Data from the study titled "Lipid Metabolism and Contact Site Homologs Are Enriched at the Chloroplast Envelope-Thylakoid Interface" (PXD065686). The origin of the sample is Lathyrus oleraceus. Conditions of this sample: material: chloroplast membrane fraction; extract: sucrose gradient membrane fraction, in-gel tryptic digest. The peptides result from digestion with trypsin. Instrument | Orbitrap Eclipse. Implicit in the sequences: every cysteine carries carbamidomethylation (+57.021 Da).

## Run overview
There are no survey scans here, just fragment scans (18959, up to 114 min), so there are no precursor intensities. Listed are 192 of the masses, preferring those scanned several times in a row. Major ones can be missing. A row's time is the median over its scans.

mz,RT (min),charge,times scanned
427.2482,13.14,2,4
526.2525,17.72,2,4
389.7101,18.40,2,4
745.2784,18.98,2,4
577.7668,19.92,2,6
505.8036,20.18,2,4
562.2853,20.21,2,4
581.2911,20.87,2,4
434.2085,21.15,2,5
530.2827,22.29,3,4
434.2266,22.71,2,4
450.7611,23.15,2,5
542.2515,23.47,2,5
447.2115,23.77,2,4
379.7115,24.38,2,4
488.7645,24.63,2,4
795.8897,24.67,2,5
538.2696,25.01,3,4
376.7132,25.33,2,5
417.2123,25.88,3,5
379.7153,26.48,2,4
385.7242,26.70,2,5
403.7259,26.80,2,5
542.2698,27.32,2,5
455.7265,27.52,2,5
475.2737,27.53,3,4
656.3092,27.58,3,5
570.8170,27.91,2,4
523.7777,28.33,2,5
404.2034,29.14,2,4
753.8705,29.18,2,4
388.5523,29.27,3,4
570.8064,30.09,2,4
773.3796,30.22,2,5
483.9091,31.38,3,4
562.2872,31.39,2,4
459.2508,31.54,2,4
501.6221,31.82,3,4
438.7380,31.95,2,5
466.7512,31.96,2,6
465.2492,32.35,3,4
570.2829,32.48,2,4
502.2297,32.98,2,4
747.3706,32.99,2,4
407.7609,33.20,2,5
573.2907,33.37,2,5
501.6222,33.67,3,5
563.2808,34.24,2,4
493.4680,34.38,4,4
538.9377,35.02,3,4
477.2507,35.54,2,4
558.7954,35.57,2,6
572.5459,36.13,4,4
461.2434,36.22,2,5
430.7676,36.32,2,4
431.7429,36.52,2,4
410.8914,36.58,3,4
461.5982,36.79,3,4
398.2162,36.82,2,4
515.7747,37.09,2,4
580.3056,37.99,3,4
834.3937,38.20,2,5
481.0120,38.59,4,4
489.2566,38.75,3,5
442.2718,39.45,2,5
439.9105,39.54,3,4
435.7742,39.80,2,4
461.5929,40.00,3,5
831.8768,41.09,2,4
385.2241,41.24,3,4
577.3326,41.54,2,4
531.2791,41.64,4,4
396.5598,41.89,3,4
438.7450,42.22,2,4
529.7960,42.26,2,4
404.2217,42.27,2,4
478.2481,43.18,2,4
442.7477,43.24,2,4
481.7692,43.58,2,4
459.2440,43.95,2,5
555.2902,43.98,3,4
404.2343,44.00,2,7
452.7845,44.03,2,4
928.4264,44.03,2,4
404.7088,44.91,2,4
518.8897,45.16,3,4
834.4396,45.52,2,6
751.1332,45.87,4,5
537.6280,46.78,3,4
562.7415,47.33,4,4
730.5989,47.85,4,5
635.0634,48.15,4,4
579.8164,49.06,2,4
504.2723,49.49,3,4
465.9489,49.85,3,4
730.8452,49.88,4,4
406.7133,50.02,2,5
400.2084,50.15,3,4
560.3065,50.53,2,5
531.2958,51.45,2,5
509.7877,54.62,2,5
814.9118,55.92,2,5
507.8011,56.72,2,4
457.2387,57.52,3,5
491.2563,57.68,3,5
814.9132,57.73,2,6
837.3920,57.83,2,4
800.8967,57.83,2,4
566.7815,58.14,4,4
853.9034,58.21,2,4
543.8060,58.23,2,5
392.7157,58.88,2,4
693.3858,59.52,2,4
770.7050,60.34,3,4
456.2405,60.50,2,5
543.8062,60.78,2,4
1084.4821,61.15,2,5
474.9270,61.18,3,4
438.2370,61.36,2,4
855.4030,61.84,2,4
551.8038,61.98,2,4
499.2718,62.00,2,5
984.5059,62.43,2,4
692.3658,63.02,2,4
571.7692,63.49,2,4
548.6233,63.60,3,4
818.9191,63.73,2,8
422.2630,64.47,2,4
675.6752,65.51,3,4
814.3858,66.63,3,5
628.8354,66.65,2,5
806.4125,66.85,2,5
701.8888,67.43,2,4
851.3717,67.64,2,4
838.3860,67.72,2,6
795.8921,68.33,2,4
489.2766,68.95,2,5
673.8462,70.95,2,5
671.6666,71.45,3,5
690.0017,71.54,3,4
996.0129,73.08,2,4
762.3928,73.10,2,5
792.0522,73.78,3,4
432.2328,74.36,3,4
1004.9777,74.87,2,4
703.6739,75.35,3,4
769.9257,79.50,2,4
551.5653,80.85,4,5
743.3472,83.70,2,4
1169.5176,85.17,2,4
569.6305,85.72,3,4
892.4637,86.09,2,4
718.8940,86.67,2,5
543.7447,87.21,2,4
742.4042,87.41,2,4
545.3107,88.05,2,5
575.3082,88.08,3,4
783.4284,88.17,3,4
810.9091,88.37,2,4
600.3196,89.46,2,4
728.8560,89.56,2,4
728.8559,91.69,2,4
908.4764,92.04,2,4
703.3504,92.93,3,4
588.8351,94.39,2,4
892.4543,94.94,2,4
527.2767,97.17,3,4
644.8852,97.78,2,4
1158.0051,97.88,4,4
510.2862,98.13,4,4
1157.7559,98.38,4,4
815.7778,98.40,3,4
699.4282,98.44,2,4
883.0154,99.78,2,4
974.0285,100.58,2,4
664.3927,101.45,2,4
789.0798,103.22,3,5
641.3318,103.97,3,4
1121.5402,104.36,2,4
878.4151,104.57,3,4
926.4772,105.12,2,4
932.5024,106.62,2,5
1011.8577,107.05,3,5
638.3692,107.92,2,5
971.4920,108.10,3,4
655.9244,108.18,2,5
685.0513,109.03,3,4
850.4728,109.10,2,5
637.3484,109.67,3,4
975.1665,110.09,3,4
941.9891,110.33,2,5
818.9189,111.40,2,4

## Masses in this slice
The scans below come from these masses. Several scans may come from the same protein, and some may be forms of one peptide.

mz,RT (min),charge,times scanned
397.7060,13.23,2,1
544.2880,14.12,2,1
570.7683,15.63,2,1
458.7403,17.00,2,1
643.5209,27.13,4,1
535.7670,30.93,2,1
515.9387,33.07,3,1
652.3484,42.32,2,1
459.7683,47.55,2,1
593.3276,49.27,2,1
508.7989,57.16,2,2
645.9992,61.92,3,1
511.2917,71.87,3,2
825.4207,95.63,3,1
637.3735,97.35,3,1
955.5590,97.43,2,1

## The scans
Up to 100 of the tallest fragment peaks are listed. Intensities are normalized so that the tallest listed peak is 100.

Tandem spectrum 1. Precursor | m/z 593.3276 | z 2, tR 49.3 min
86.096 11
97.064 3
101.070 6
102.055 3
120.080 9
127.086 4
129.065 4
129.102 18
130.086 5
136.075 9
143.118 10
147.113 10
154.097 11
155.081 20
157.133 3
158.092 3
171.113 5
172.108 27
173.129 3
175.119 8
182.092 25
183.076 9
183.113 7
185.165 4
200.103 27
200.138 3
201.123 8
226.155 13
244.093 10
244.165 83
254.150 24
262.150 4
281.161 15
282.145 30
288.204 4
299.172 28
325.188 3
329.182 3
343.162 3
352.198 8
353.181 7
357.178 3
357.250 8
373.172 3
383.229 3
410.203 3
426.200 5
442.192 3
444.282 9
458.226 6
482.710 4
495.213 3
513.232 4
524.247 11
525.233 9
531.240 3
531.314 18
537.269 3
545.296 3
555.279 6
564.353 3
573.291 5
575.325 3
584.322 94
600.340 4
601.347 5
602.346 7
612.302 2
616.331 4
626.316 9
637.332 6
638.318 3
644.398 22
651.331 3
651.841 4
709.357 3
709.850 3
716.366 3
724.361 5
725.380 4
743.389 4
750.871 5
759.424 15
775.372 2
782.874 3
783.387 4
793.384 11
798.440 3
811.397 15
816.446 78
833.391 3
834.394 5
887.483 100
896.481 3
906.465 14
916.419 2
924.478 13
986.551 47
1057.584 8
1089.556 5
Fragment annotation: 147.113 y1, 244.165 y2, 357.250 y3, 444.282 y4, 531.314 y5, 644.398 y6, 759.424 y7, 816.446 y8, 887.483 y9, 986.551 y10, 1057.584 y11, 200.103 b2, 299.172 b3, 129.102 y1-18, 130.086 y1-17, 226.155 y2-18, 798.440 y8-18, 182.092 b2-18, 183.076 b2-17, 281.161 b3-18, 282.145 b3-17, 352.198 b4-18, 353.181 b4-17, 410.203 b5-17, 524.247 b6-18, 525.233 b6-17, 637.332 b7-18, 638.318 b7-17, 724.361 b8-18, 811.397 b9-18, 924.478 b10-18, 101.070 a1, 172.108 a2, 584.322 prec-18(2+), 129.065 int(AG), 143.118 int(AV-28), 171.113 int(AV), 173.129 int(LS-28), 183.113 int(LS-18), 201.123 int(LS), 244.093 int(AGD), 343.162 int(VAGD), 357.178 int(AGDL), 373.172 int(GDLS), 86.096 imm. L/I
Peptide call: QAVAGDLSSLPK
Match confidence: 0.99
From: Mitochondrial uncoupling protein 1, variant 2 (KIW84_076655, A0A9D5A1F7)

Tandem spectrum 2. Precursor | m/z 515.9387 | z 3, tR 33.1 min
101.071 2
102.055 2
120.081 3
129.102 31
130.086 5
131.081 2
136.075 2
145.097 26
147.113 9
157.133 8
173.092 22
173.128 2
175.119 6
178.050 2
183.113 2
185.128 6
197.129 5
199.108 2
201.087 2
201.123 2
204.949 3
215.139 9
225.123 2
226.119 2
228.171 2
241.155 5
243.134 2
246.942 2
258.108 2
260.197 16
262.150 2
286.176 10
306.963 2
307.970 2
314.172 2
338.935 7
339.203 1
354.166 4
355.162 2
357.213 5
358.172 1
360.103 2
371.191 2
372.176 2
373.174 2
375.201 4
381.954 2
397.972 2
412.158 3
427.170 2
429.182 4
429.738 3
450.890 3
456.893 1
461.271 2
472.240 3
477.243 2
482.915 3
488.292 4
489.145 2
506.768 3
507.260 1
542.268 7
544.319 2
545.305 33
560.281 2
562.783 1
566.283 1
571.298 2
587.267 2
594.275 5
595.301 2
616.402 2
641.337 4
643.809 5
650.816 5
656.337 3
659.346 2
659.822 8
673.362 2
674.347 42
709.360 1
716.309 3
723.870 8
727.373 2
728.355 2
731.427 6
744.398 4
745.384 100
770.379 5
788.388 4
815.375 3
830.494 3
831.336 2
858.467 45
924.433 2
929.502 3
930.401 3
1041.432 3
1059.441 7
Fragment annotation: 147.113 y1, 260.197 y2, 616.402 y5, 731.427 y6, 830.494 y7, 595.301 y10(2+), 659.822 y11(2+), 723.870 y12(2+), 482.915 y12(3+), 228.171 b2, 357.213 b3, 472.240 b4, 587.267 b5, 716.309 b6, 815.375 b7, 930.401 b8, 643.809 b11(2+), 129.102 y1-18, 130.086 y1-17, 650.816 y11-18(2+), 339.203 b3-18, 102.055 imm. E
Peptide call: VKEDDEVDKLDIK
Match confidence: 0.99
From: CCHC-type domain-containing protein (KIW84_043917, A0A9D5APQ1)

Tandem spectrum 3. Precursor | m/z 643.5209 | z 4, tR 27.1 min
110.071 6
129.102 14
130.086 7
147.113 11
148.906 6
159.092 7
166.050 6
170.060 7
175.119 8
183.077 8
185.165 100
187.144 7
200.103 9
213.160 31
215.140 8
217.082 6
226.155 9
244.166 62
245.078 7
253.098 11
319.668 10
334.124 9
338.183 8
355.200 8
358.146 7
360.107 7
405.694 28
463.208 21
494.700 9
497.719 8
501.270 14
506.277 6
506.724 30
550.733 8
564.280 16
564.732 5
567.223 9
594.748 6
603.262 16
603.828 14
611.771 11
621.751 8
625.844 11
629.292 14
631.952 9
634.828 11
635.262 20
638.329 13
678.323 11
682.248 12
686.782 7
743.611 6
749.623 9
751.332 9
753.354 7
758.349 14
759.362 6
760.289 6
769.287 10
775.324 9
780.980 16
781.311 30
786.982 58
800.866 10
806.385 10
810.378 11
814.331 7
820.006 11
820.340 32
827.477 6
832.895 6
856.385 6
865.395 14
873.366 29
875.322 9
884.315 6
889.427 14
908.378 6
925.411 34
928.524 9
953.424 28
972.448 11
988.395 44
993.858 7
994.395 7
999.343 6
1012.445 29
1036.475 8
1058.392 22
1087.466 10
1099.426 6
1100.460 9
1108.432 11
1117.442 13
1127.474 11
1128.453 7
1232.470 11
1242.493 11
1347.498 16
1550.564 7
Fragment annotation: 147.113 y1, 244.166 y2, 501.270 y4, 638.329 y5, 319.668 y5(2+), 753.354 y6, 810.378 y7, 405.694 y7(2+), 925.411 y8, 463.208 y8(2+), 1012.445 y9, 506.724 y9(2+), 1127.474 y10, 1242.493 y11, 621.751 y11(2+), 786.982 y20(3+), 820.006 y21(3+), 213.160 b2, 129.102 y1-18, 130.086 y1-17, 226.155 y2-18, 355.200 y3-18, 908.378 y8-17, 497.719 y9-18(2+), 185.165 a2, 360.107 int(DDE), 110.071 imm. H
Peptide call: IVLERDDEDDEDDSN(deam)GDHQEPK
Match confidence: 0.99
From: Variant 2 (KIW84_020221, A0A9D4Y6L2)

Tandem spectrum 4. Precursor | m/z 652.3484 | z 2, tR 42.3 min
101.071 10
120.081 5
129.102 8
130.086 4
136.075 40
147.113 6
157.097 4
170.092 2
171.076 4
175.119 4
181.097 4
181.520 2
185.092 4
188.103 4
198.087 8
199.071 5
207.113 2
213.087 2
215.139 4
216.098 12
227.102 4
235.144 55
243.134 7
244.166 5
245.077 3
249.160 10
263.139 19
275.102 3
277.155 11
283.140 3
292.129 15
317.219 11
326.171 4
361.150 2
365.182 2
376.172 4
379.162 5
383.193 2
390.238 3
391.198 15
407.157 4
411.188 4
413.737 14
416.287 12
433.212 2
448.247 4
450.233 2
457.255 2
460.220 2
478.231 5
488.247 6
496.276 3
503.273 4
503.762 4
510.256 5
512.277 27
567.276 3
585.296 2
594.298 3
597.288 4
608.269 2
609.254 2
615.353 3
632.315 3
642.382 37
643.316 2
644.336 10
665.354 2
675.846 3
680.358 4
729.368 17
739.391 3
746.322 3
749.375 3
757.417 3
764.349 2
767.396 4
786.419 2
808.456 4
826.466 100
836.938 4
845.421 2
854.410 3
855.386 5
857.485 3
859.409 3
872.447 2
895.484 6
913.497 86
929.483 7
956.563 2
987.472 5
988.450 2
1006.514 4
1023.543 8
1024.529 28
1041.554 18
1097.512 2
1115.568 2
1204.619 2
Fragment annotation: 147.113 y1, 317.219 y3, 416.287 y4, 642.382 y6, 826.466 y8, 413.737 y8(2+), 913.497 y9, 457.255 y9(2+), 1041.554 y10, 1204.619 y11, 263.139 b2, 391.198 b3, 478.231 b4, 987.472 b9, 129.102 y1-18, 130.086 y1-17, 808.456 y8-18, 895.484 y9-18, 448.247 y9-18(2+), 1023.543 y10-18, 1024.529 y10-17, 512.277 y10-18(2+), 594.298 y11-17(2+), 460.220 b4-18, 235.144 a2, 450.233 a4, 157.097 int(VG), 185.092 int(SP), 188.103 int(QS-28), 198.087 int(QS-18), 216.098 int(QS), 227.102 int(PE), 292.129 int(YQ), 326.171 int(PEV), 361.150 int(YQS-18), 379.162 int(YQS), 383.193 int(PEVG), 411.188 int(PSPE), 496.276 int(PEVGL), 510.256 int(PSPEV), 567.276 int(PSPEVG), 101.071 imm. Q, 136.075 imm. Y
Peptide call: VYQSPSPEVGLK
Match confidence: 0.99
From: CCHC-type domain-containing protein (KIW84_043917, A0A9D5APQ1)
Probable co-eluting peptide: KPSNESPDIEIEDEEPK (3+), giving 244.166 y2, 746.322 y6, 855.386 b8, 859.409 y7, 988.450 y8, 1097.512 b10

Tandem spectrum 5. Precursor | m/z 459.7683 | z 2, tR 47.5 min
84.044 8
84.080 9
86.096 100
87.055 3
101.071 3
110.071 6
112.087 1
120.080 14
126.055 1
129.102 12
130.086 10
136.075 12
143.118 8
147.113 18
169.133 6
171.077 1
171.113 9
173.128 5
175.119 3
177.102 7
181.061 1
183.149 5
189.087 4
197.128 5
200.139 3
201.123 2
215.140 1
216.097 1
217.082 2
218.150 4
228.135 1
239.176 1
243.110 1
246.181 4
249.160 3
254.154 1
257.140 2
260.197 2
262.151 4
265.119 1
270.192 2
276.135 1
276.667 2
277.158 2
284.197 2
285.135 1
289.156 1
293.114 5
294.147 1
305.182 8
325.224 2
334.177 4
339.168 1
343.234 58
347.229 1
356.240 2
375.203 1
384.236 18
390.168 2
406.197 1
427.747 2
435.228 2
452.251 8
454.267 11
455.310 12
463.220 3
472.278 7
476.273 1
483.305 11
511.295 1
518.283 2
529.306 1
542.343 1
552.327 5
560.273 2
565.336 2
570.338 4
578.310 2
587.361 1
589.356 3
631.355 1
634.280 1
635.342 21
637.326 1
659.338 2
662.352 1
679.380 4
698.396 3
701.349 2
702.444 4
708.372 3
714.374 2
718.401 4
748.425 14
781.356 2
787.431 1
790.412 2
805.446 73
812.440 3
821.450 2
Fragment annotation: 147.113 y1, 246.181 y2, 343.234 y3, 472.278 y4, 635.342 y5, 748.425 y6, 805.446 y7, 171.113 b2, 284.197 b3, 129.102 y1-18, 130.086 y1-17, 325.224 y3-18, 454.267 y4-18, 787.431 y7-18, 143.118 a2, 169.133 int(PV-28), 197.128 int(PV), 265.119 int(YE-28), 293.114 int(YE), 334.177 int(GLY), 390.168 int(YEP), 406.197 int(LYE), 463.220 int(GLYE), 84.044 imm. E-18, 84.080 imm. K-17, 86.096 imm. L/I, 136.075 imm. Y
Peptide call: IGLYEPVK
Match confidence: 0.99
From: Mitochondrial uncoupling protein 1, variant 2 (KIW84_076655, A0A9D5A1F7)

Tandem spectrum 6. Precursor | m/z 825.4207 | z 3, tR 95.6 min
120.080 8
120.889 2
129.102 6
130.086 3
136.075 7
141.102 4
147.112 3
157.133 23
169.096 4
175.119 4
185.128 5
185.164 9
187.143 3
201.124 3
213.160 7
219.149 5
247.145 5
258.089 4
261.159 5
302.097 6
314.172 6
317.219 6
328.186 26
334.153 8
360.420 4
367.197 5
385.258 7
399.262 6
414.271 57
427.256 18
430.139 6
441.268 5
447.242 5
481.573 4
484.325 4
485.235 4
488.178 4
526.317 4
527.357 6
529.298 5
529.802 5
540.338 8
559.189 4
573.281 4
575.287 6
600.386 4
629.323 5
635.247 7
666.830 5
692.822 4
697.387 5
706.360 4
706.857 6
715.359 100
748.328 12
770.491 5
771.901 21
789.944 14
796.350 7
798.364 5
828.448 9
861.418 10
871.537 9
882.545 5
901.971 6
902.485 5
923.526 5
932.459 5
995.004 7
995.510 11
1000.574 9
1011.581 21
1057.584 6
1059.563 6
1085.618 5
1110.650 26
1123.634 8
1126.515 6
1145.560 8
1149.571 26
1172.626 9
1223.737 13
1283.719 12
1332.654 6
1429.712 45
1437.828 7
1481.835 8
Fragment annotation: 175.119 y1, 385.258 y3, 600.386 y5, 770.491 y7, 871.537 y8, 1000.574 y9, 1172.626 y11, 1332.654 y12, 666.830 y12(2+), 1429.712 y13, 715.359 y13(2+), 771.901 y14(2+), 828.448 y15(2+), 901.971 y16(2+), 995.004 y17(2+), 1145.560 y20(2+), 185.128 b2, 932.459 b8, 706.360 y13-18(2+), 706.857 y13-17(2+), 157.133 a2, 302.097 int(N(deam)GE), 430.139 int(PCGD), 447.242 int(WFL), 488.178 int(N(deam)GEW), 120.080 imm. F, 995.510 y17(2+) isotope
Peptide call: AIN(deam)GEWFLLPCGDETGLSKPIR
Match confidence: 0.85
From: Zeaxanthin epoxidase, chloroplastic (KIW84_042651, A0A9D4XFT2)

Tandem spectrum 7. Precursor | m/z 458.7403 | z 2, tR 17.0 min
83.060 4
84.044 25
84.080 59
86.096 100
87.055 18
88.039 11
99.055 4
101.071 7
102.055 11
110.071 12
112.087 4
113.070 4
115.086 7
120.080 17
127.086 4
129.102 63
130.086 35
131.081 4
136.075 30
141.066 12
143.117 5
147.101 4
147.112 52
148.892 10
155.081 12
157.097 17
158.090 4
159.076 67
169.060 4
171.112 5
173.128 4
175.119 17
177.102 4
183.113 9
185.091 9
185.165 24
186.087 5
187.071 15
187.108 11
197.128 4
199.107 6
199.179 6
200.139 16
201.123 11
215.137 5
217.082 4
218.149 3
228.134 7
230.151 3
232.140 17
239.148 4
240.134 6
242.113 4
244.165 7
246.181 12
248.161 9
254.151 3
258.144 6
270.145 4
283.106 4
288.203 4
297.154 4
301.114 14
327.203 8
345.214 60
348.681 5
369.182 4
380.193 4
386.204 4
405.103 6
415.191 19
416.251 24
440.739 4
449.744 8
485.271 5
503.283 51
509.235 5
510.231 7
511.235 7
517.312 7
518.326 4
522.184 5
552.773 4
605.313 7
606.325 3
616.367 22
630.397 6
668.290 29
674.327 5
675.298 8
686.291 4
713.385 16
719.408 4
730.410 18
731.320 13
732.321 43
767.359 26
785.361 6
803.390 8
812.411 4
Fragment annotation: 147.112 y1, 248.161 y2, 345.214 y3, 416.251 y4, 503.283 y5, 616.367 y6, 730.410 y7, 187.071 b2, 301.114 b3, 129.102 y1-18, 130.086 y1-17, 230.151 y2-18, 327.203 y3-18, 485.271 y5-18, 713.385 y7-17, 169.060 b2-18, 283.106 b3-18, 88.039 a1, 159.076 a2, 270.145 int(APT), 386.204 int(ANLS), 84.080 imm. K-17, 86.096 imm. L/I, 87.055 imm. N
Peptide call: DANLSAPTK
Match confidence: 0.99
From: Uncharacterized protein (KIW84_063770, A0A9D5A780)

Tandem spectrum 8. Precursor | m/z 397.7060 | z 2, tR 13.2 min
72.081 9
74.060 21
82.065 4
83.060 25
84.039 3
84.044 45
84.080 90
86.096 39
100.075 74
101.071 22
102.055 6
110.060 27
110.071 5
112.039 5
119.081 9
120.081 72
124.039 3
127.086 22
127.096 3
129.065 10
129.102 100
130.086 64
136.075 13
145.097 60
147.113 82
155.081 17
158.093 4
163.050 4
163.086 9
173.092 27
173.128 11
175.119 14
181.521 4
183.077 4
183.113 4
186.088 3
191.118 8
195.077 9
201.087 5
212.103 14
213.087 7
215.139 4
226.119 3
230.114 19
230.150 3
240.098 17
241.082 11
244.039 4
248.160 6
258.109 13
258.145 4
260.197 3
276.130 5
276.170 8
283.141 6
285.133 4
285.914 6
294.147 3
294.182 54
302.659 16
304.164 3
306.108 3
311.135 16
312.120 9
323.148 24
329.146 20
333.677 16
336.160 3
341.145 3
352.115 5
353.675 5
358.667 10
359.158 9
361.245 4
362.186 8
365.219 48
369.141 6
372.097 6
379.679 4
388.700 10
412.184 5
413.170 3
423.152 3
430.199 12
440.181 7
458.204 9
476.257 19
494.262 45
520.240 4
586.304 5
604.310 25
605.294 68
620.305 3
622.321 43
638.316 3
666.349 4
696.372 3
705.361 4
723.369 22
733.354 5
Fragment annotation: 147.113 y1, 294.182 y2, 365.219 y3, 494.262 y4, 622.321 y5, 723.369 y6, 362.186 y6(2+), 173.092 b2, 129.102 y1-18, 130.086 y1-17, 276.170 y2-18, 604.310 y5-18, 605.294 y5-17, 302.659 y5-18(2+), 705.361 y6-18, 353.675 y6-17(2+), 155.081 b2-18, 283.141 b3-18, 412.184 b4-18, 413.170 b4-17, 145.097 a2, 388.700 prec-18(2+), 183.077 int(EA-18), 201.087 int(EA), 212.103 int(TQ-18), 230.114 int(TQ), 240.098 int(QE-18), 258.109 int(QE), 311.135 int(QEA-18), 329.146 int(QEA), 341.145 int(TQE-18), 359.158 int(TQE), 74.060 imm. T, 84.044 imm. E-18, 84.080 imm. K-17, 101.071 imm. Q, 102.055 imm. E, 120.081 imm. F
Peptide call: ATQEAFK
Match confidence: 0.99
From: Acyl-activating enzyme 1 (KIW84_025464, A0A9D5BDN2)

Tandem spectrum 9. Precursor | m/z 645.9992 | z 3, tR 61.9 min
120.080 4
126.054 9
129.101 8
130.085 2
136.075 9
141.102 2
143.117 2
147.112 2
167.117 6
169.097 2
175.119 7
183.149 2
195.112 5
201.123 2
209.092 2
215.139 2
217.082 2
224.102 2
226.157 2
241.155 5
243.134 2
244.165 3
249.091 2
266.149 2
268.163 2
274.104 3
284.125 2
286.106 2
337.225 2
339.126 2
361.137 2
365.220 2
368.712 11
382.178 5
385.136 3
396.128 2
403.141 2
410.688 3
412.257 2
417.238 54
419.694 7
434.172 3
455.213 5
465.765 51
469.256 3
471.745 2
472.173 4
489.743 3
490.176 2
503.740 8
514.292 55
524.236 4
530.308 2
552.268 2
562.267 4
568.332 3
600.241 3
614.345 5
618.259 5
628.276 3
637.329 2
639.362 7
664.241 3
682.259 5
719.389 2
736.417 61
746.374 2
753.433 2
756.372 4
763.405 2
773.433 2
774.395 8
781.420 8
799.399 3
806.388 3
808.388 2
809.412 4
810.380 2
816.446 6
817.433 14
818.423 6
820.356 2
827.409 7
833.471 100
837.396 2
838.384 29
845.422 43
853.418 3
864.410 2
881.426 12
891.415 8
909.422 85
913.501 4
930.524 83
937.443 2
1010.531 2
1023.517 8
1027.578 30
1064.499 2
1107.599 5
Fragment annotation: 175.119 y1, 469.256 y3, 568.332 y4, 639.362 y5, 736.417 y6, 368.712 y6(2+), 833.471 y7, 417.238 y7(2+), 930.524 y8, 465.765 y8(2+), 1027.578 y9, 514.292 y9(2+), 838.384 b8, 419.694 b8(2+), 909.422 b9, 455.213 b9(2+), 503.740 b10(2+), 552.268 b11(2+), 719.389 y6-17, 816.446 y7-17, 913.501 y8-17, 412.257 b4-64, 382.178 b7-18(2+), 410.688 b8-18(2+), 845.422 b9-64, 891.415 b9-18, 799.399 b16-17(2+), 881.426 a9, 141.102 int(AP-28), 167.117 int(PP-28), 169.097 int(AP), 195.112 int(PP), 201.123 int(VT), 249.091 int(TM(ox)), 266.149 int(APP), 365.220 int(PPAV), 396.128 int(TM(ox)M(ox)), 120.080 imm. F
Peptide call: KVTM(ox)M(ox)TGGAPPPPAVFFR
Match confidence: 0.99
From: Acyl-activating enzyme 1 (KIW84_025464, A0A9D5BDN2)

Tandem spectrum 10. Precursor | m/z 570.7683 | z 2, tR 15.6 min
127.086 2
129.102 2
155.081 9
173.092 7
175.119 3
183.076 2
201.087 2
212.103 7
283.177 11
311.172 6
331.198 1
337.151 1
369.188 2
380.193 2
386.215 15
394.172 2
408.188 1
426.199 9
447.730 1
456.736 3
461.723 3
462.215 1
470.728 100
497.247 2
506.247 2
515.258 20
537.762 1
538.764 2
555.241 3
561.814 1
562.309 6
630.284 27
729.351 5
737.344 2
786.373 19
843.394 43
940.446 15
Fragment annotation: 175.119 y1, 386.215 y3, 515.258 y4, 630.284 y5, 729.351 y6, 786.373 y7, 843.394 y8, 940.446 y9, 470.728 y9(2+), 506.247 y10(2+), 201.087 b2, 369.188 y3-17, 497.247 y4-18, 461.723 y9-18(2+), 462.215 y9-17(2+), 183.076 b2-18, 337.151 b4-18, 394.172 b5-18, 173.092 a2, 127.086 int(PG-28), 155.081 int(PG), 212.103 int(PN), 311.172 int(PGGV), 426.199 int(PGGVD), 555.241 int(PGGVDE)
Peptide call: EAPGGVDEPNR
Match confidence: 0.99
From: Zeaxanthin epoxidase, chloroplastic (KIW84_042651, A0A9D4XFT2)

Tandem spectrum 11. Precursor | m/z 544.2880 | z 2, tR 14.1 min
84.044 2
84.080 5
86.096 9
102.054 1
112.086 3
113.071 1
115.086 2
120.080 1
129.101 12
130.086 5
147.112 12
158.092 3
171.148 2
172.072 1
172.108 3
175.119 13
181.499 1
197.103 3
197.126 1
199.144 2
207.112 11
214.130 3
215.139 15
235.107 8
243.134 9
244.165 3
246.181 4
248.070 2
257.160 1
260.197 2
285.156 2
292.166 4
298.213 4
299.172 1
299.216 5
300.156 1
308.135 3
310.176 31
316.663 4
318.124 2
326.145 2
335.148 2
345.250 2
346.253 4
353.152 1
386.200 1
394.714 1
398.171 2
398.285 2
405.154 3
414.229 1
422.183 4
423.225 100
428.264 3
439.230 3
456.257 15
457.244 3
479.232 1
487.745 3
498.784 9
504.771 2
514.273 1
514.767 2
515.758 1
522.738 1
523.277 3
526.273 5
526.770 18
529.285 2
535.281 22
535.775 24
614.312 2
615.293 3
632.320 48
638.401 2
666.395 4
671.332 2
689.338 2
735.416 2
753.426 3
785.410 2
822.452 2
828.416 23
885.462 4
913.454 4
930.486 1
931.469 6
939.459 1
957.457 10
Fragment annotation: 175.119 y1, 335.148 y2, 422.183 y3, 632.320 y5, 316.663 y5(2+), 394.714 y6(2+), 423.225 y7(2+), 487.745 y8(2+), 243.134 b2, 300.156 b3, 456.257 b4, 666.395 b6, 753.426 b7, 913.454 b8, 158.092 y1-17, 318.124 y2-17, 405.154 y3-17, 614.312 y5-18, 615.293 y5-17, 386.200 y6-17(2+), 828.416 y7-17, 957.457 y8-17, 479.232 y8-17(2+), 439.230 b4-17, 735.416 b7-18, 215.139 a2, 428.264 a4, 638.401 a6, 885.462 a8, 535.281 prec-18(2+), 535.775 prec-17(2+), 214.130 int(GR), 248.070 int(SC), 84.044 imm. E-18, 86.096 imm. L/I, 102.054 imm. E, 112.086 imm. R-17
Peptide call: LEGRPISCR
Match confidence: 0.99
From: Zeaxanthin epoxidase, chloroplastic (KIW84_042651, A0A9D4XFT2)

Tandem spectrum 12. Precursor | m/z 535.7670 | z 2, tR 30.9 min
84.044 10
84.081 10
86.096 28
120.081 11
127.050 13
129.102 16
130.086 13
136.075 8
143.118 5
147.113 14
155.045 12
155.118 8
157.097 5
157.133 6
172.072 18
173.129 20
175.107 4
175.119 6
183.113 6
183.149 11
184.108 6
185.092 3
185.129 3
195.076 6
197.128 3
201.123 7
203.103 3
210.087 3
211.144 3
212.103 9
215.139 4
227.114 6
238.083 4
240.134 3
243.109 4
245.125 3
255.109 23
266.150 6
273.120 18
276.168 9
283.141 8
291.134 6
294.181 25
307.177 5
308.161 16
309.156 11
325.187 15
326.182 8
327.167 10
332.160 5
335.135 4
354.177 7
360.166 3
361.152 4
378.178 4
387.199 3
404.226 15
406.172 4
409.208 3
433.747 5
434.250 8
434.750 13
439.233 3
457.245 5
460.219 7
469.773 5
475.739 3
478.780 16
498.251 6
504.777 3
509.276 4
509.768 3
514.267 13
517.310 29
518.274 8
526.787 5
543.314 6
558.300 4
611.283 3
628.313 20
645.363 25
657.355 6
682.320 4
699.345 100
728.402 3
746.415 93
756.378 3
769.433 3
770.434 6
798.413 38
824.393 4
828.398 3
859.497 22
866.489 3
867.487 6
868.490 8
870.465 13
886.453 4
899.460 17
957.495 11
Fragment annotation: 147.113 y1, 294.181 y2, 457.245 y3, 514.267 y4, 628.313 y5, 699.345 y6, 798.413 y7, 899.460 y8, 172.072 b2, 273.120 b3, 129.102 y1-18, 130.086 y1-17, 276.168 y2-18, 439.233 y3-18, 611.283 y5-17, 682.320 y6-17, 498.251 y9-18(2+), 155.045 b2-17, 255.109 b3-18, 354.177 b4-18, 245.125 a3, 243.109 int(ANG), 335.135 int(NGY), 406.172 int(ANGY), 84.081 imm. K-17, 120.081 imm. F, 136.075 imm. Y
Peptide call: GNTVANGYFK
Match confidence: 0.99
From: Acyl-activating enzyme 1 (KIW84_025464, A0A9D5BDN2)
Probable co-eluting peptide: LSGGVNPEGIK (2+), giving 201.123 b2, 543.314 y5, 657.355 y6, 870.465 y9, 957.495 y10

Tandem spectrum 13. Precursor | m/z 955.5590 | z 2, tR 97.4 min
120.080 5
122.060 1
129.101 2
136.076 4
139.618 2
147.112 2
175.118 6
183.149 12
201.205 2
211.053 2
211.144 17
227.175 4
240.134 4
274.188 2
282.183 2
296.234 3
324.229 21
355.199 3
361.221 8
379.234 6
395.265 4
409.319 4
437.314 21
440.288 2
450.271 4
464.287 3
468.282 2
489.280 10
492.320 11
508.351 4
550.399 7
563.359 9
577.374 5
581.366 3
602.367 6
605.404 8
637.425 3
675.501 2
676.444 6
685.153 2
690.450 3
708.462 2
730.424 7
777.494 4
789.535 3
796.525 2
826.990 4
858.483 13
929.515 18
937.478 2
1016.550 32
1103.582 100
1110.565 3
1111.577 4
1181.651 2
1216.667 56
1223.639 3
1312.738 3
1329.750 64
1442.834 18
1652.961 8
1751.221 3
Fragment annotation: 175.118 y1, 274.188 y2, 361.221 y3, 489.280 y4, 602.367 y5, 730.424 y6, 858.483 y7, 929.515 y8, 1016.550 y9, 1103.582 y10, 1216.667 y11, 1329.750 y12, 1442.834 y13, 1652.961 y15, 826.990 y15(2+), 355.199 b4, 468.282 b5, 581.366 b6, 1312.738 y12-17, 240.134 b3-18, 450.271 b5-18, 563.359 b6-18, 676.444 b7-18, 440.288 a5, 183.149 int(PL-28), 211.144 int(PL), 227.175 int(LI), 324.229 int(PLI), 437.314 int(PLIL), 550.399 int(PLILI), 637.425 int(PLILIS)
Peptide call: ASVPLILISSAQQIQSVR
Match confidence: 0.99
From: 16S rRNA processing protein RimM (KIW84_071706, A0A9D4ZU32)

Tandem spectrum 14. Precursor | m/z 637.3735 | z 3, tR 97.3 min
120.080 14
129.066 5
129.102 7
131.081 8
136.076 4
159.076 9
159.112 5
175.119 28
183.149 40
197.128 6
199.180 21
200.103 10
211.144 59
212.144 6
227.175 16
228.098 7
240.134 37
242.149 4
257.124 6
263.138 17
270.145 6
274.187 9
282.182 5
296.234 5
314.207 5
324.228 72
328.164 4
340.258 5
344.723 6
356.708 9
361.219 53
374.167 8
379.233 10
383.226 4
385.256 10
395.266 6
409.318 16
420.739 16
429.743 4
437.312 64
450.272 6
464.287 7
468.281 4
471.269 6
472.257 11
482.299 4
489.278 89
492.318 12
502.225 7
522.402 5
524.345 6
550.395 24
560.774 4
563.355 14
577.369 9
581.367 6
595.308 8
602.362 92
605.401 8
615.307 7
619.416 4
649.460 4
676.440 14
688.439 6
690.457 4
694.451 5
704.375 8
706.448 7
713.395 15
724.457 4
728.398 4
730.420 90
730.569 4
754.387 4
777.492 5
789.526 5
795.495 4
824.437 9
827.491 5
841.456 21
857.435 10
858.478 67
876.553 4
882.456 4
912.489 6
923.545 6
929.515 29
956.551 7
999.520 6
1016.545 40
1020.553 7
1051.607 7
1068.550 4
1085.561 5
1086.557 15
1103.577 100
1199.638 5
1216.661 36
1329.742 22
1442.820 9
Same neutral mass as scan 13, at another charge and at about the same time. Recurring here: that scan's y6, y7, y8, y9, y10, y11, y12 and y13.
Fragment annotation: 175.119 y1, 274.187 y2, 361.219 y3, 489.278 y4, 602.362 y5, 730.420 y6, 858.478 y7, 429.743 y7(2+), 929.515 y8, 1016.545 y9, 1103.577 y10, 1216.661 y11, 1329.742 y12, 1442.820 y13, 159.076 b2, 468.281 b5, 581.367 b6, 694.451 b7, 471.269 y4-18, 713.395 y6-17, 356.708 y6-18(2+), 841.456 y7-17, 420.739 y7-18(2+), 912.489 y8-17, 999.520 y9-17, 1085.561 y10-18, 1086.557 y10-17, 1199.638 y11-17, 240.134 b3-18, 450.272 b5-18, 563.355 b6-18, 676.440 b7-18, 789.526 b8-18, 876.553 b9-18, 131.081 a2, 183.149 int(PL-28), 197.128 int(VP), 199.180 int(LI-28), 200.103 int(AQ), 211.144 int(PL), 227.175 int(LI), 242.149 int(QI), 257.124 int(QQ), 314.207 int(LIS), 324.228 int(PLI), 328.164 int(AQQ), 340.258 int(LIL), 374.167 int(SSAQ), 437.312 int(PLIL), 550.395 int(PLILI)
Peptide call: ASVPLILISSAQQIQSVR
Match confidence: 0.99
From: 16S rRNA processing protein RimM (KIW84_071706, A0A9D4ZU32)

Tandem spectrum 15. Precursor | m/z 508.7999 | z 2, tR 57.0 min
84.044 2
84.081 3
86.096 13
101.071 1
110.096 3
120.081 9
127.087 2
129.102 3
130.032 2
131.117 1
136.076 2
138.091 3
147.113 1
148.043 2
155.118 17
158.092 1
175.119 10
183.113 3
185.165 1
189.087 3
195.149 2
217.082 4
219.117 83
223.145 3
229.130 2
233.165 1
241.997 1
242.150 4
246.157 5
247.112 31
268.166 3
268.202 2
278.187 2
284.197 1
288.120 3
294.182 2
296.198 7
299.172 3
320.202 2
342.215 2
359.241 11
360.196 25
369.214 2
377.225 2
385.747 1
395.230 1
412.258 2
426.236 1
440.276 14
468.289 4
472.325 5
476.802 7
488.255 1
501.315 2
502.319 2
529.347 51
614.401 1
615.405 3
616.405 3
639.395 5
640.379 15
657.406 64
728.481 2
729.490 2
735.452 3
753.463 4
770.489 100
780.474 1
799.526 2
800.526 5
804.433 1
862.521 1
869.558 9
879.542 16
Fragment annotation: 175.119 y1, 246.157 y2, 359.241 y3, 472.325 y4, 529.347 y5, 657.406 y6, 770.489 y7, 385.747 y7(2+), 869.558 y8, 247.112 b2, 360.196 b3, 488.255 b4, 158.092 y1-17, 229.130 y2-17, 342.215 y3-17, 640.379 y6-17, 753.463 y7-17, 183.113 b2-64, 296.198 b3-64, 219.117 a2, 476.802 prec-64(2+), 242.150 int(LQ), 284.197 int(GIL), 299.172 int(LQG), 412.258 int(LQGI), 84.044 imm. Q-17, 86.096 imm. L/I, 101.071 imm. Q
Peptide call: M(ox)VLQGILAR
Match confidence: 0.99
From: Zeaxanthin epoxidase, chloroplastic (KIW84_042651, A0A9D4XFT2)

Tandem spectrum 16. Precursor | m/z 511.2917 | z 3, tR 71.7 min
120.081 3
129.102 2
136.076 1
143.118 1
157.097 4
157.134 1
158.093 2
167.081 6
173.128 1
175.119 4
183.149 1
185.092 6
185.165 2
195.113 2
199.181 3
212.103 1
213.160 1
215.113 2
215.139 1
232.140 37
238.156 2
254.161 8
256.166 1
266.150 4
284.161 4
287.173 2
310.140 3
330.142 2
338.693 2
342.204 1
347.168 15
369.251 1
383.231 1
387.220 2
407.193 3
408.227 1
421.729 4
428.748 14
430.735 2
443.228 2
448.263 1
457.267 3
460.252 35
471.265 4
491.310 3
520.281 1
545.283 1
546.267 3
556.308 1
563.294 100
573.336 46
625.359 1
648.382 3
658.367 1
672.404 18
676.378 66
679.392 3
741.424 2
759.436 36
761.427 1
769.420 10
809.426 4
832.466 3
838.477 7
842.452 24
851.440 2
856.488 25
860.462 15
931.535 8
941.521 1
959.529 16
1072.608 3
Fragment annotation: 175.119 y1, 232.140 y2, 347.168 y3, 460.252 y4, 573.336 y5, 287.173 y5(2+), 672.404 y6, 759.436 y7, 856.488 y8, 428.748 y8(2+), 254.161 b2, 448.263 b4, 563.294 b5, 676.378 b6, 338.693 b6(2+), 387.220 b7(2+), 860.462 b8, 430.735 b8(2+), 959.529 b9, 1072.608 b10, 158.093 y1-17, 215.113 y2-17, 330.142 y3-17, 443.228 y4-17, 556.308 y5-17, 741.424 y7-18, 838.477 y8-18, 545.283 b5-18, 546.267 b5-17, 658.367 b6-18, 842.452 b8-18, 421.729 b8-18(2+), 941.521 b9-18, 471.265 b9-18(2+), 648.382 a6, 832.466 a8, 931.535 a9, 157.097 int(PS-28), 167.081 int(PS-18), 185.092 int(PS), 185.165 int(VL-28), 195.113 int(PP), 213.160 int(VL), 266.150 int(PSV-18), 284.161 int(PSV), 310.140 int(PPD), 342.204 int(LLD), 407.193 int(PPPD), 625.359 int(PSVLLD)
Peptide call: RPPPDLPSVLLDGR
Match confidence: 0.99
From: ATP-dependent Clp protease proteolytic subunit (KIW84_030541, A0A9D5AWC5)

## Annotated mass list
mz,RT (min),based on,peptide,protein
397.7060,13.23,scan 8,ATQEAFK,Acyl-activating enzyme 1 (A0A9D5BDN2)
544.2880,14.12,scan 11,LEGRPISCR,"Zeaxanthin epoxidase, chloroplastic (A0A9D4XFT2)"
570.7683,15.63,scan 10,EAPGGVDEPNR,"Zeaxanthin epoxidase, chloroplastic (A0A9D4XFT2)"
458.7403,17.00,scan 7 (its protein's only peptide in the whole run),DANLSAPTK,Uncharacterized protein (A0A9D5A780) (rests on one peptide)
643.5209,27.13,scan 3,IVLERDDEDDEDDSN(deam)GDHQEPK,Variant 2 (A0A9D4Y6L2)
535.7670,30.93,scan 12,GNTVANGYFK,Acyl-activating enzyme 1 (A0A9D5BDN2)
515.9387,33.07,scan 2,VKEDDEVDKLDIK,CCHC-type domain-containing protein (A0A9D5APQ1)
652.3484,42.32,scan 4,VYQSPSPEVGLK,CCHC-type domain-containing protein (A0A9D5APQ1)
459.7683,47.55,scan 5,IGLYEPVK,"Mitochondrial uncoupling protein 1, variant 2 (A0A9D5A1F7)"
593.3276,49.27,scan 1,QAVAGDLSSLPK,"Mitochondrial uncoupling protein 1, variant 2 (A0A9D5A1F7)"
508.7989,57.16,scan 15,M(ox)VLQGILAR,"Zeaxanthin epoxidase, chloroplastic (A0A9D4XFT2)"
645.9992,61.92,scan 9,KVTM(ox)M(ox)TGGAPPPPAVFFR,Acyl-activating enzyme 1 (A0A9D5BDN2)
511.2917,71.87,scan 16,RPPPDLPSVLLDGR,ATP-dependent Clp protease proteolytic subunit (A0A9D5AWC5)
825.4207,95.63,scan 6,AIN(deam)GEWFLLPCGDETGLSKPIR,"Zeaxanthin epoxidase, chloroplastic (A0A9D4XFT2)"
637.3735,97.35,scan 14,ASVPLILISSAQQIQSVR,16S rRNA processing protein RimM (A0A9D4ZU32)
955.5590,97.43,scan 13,ASVPLILISSAQQIQSVR,16S rRNA processing protein RimM (A0A9D4ZU32)

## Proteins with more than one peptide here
- Scans 1 and 5: 2 peptides of Mitochondrial uncoupling protein 1, variant 2 (KIW84_076655, A0A9D5A1F7). These scans cover residues 46-57 and 96-103 of its 305 residues.
- Scans 2 and 4: 2 peptides of CCHC-type domain-containing protein (KIW84_043917, A0A9D5APQ1). These scans cover residues 166-178 and 188-199 of its 392 residues.
- Scans 6, 10, 11 and 15: 4 peptides of Zeaxanthin epoxidase, chloroplastic (KIW84_042651, A0A9D4XFT2). These scans cover residues 194-202, 312-322, 499-507 and 529-550 of its 664 residues.
- Scans 8, 9 and 12: 3 peptides of Acyl-activating enzyme 1 (KIW84_025464, A0A9D5BDN2). These scans cover residues 301-318, 398-407 and 411-417 of its 555 residues.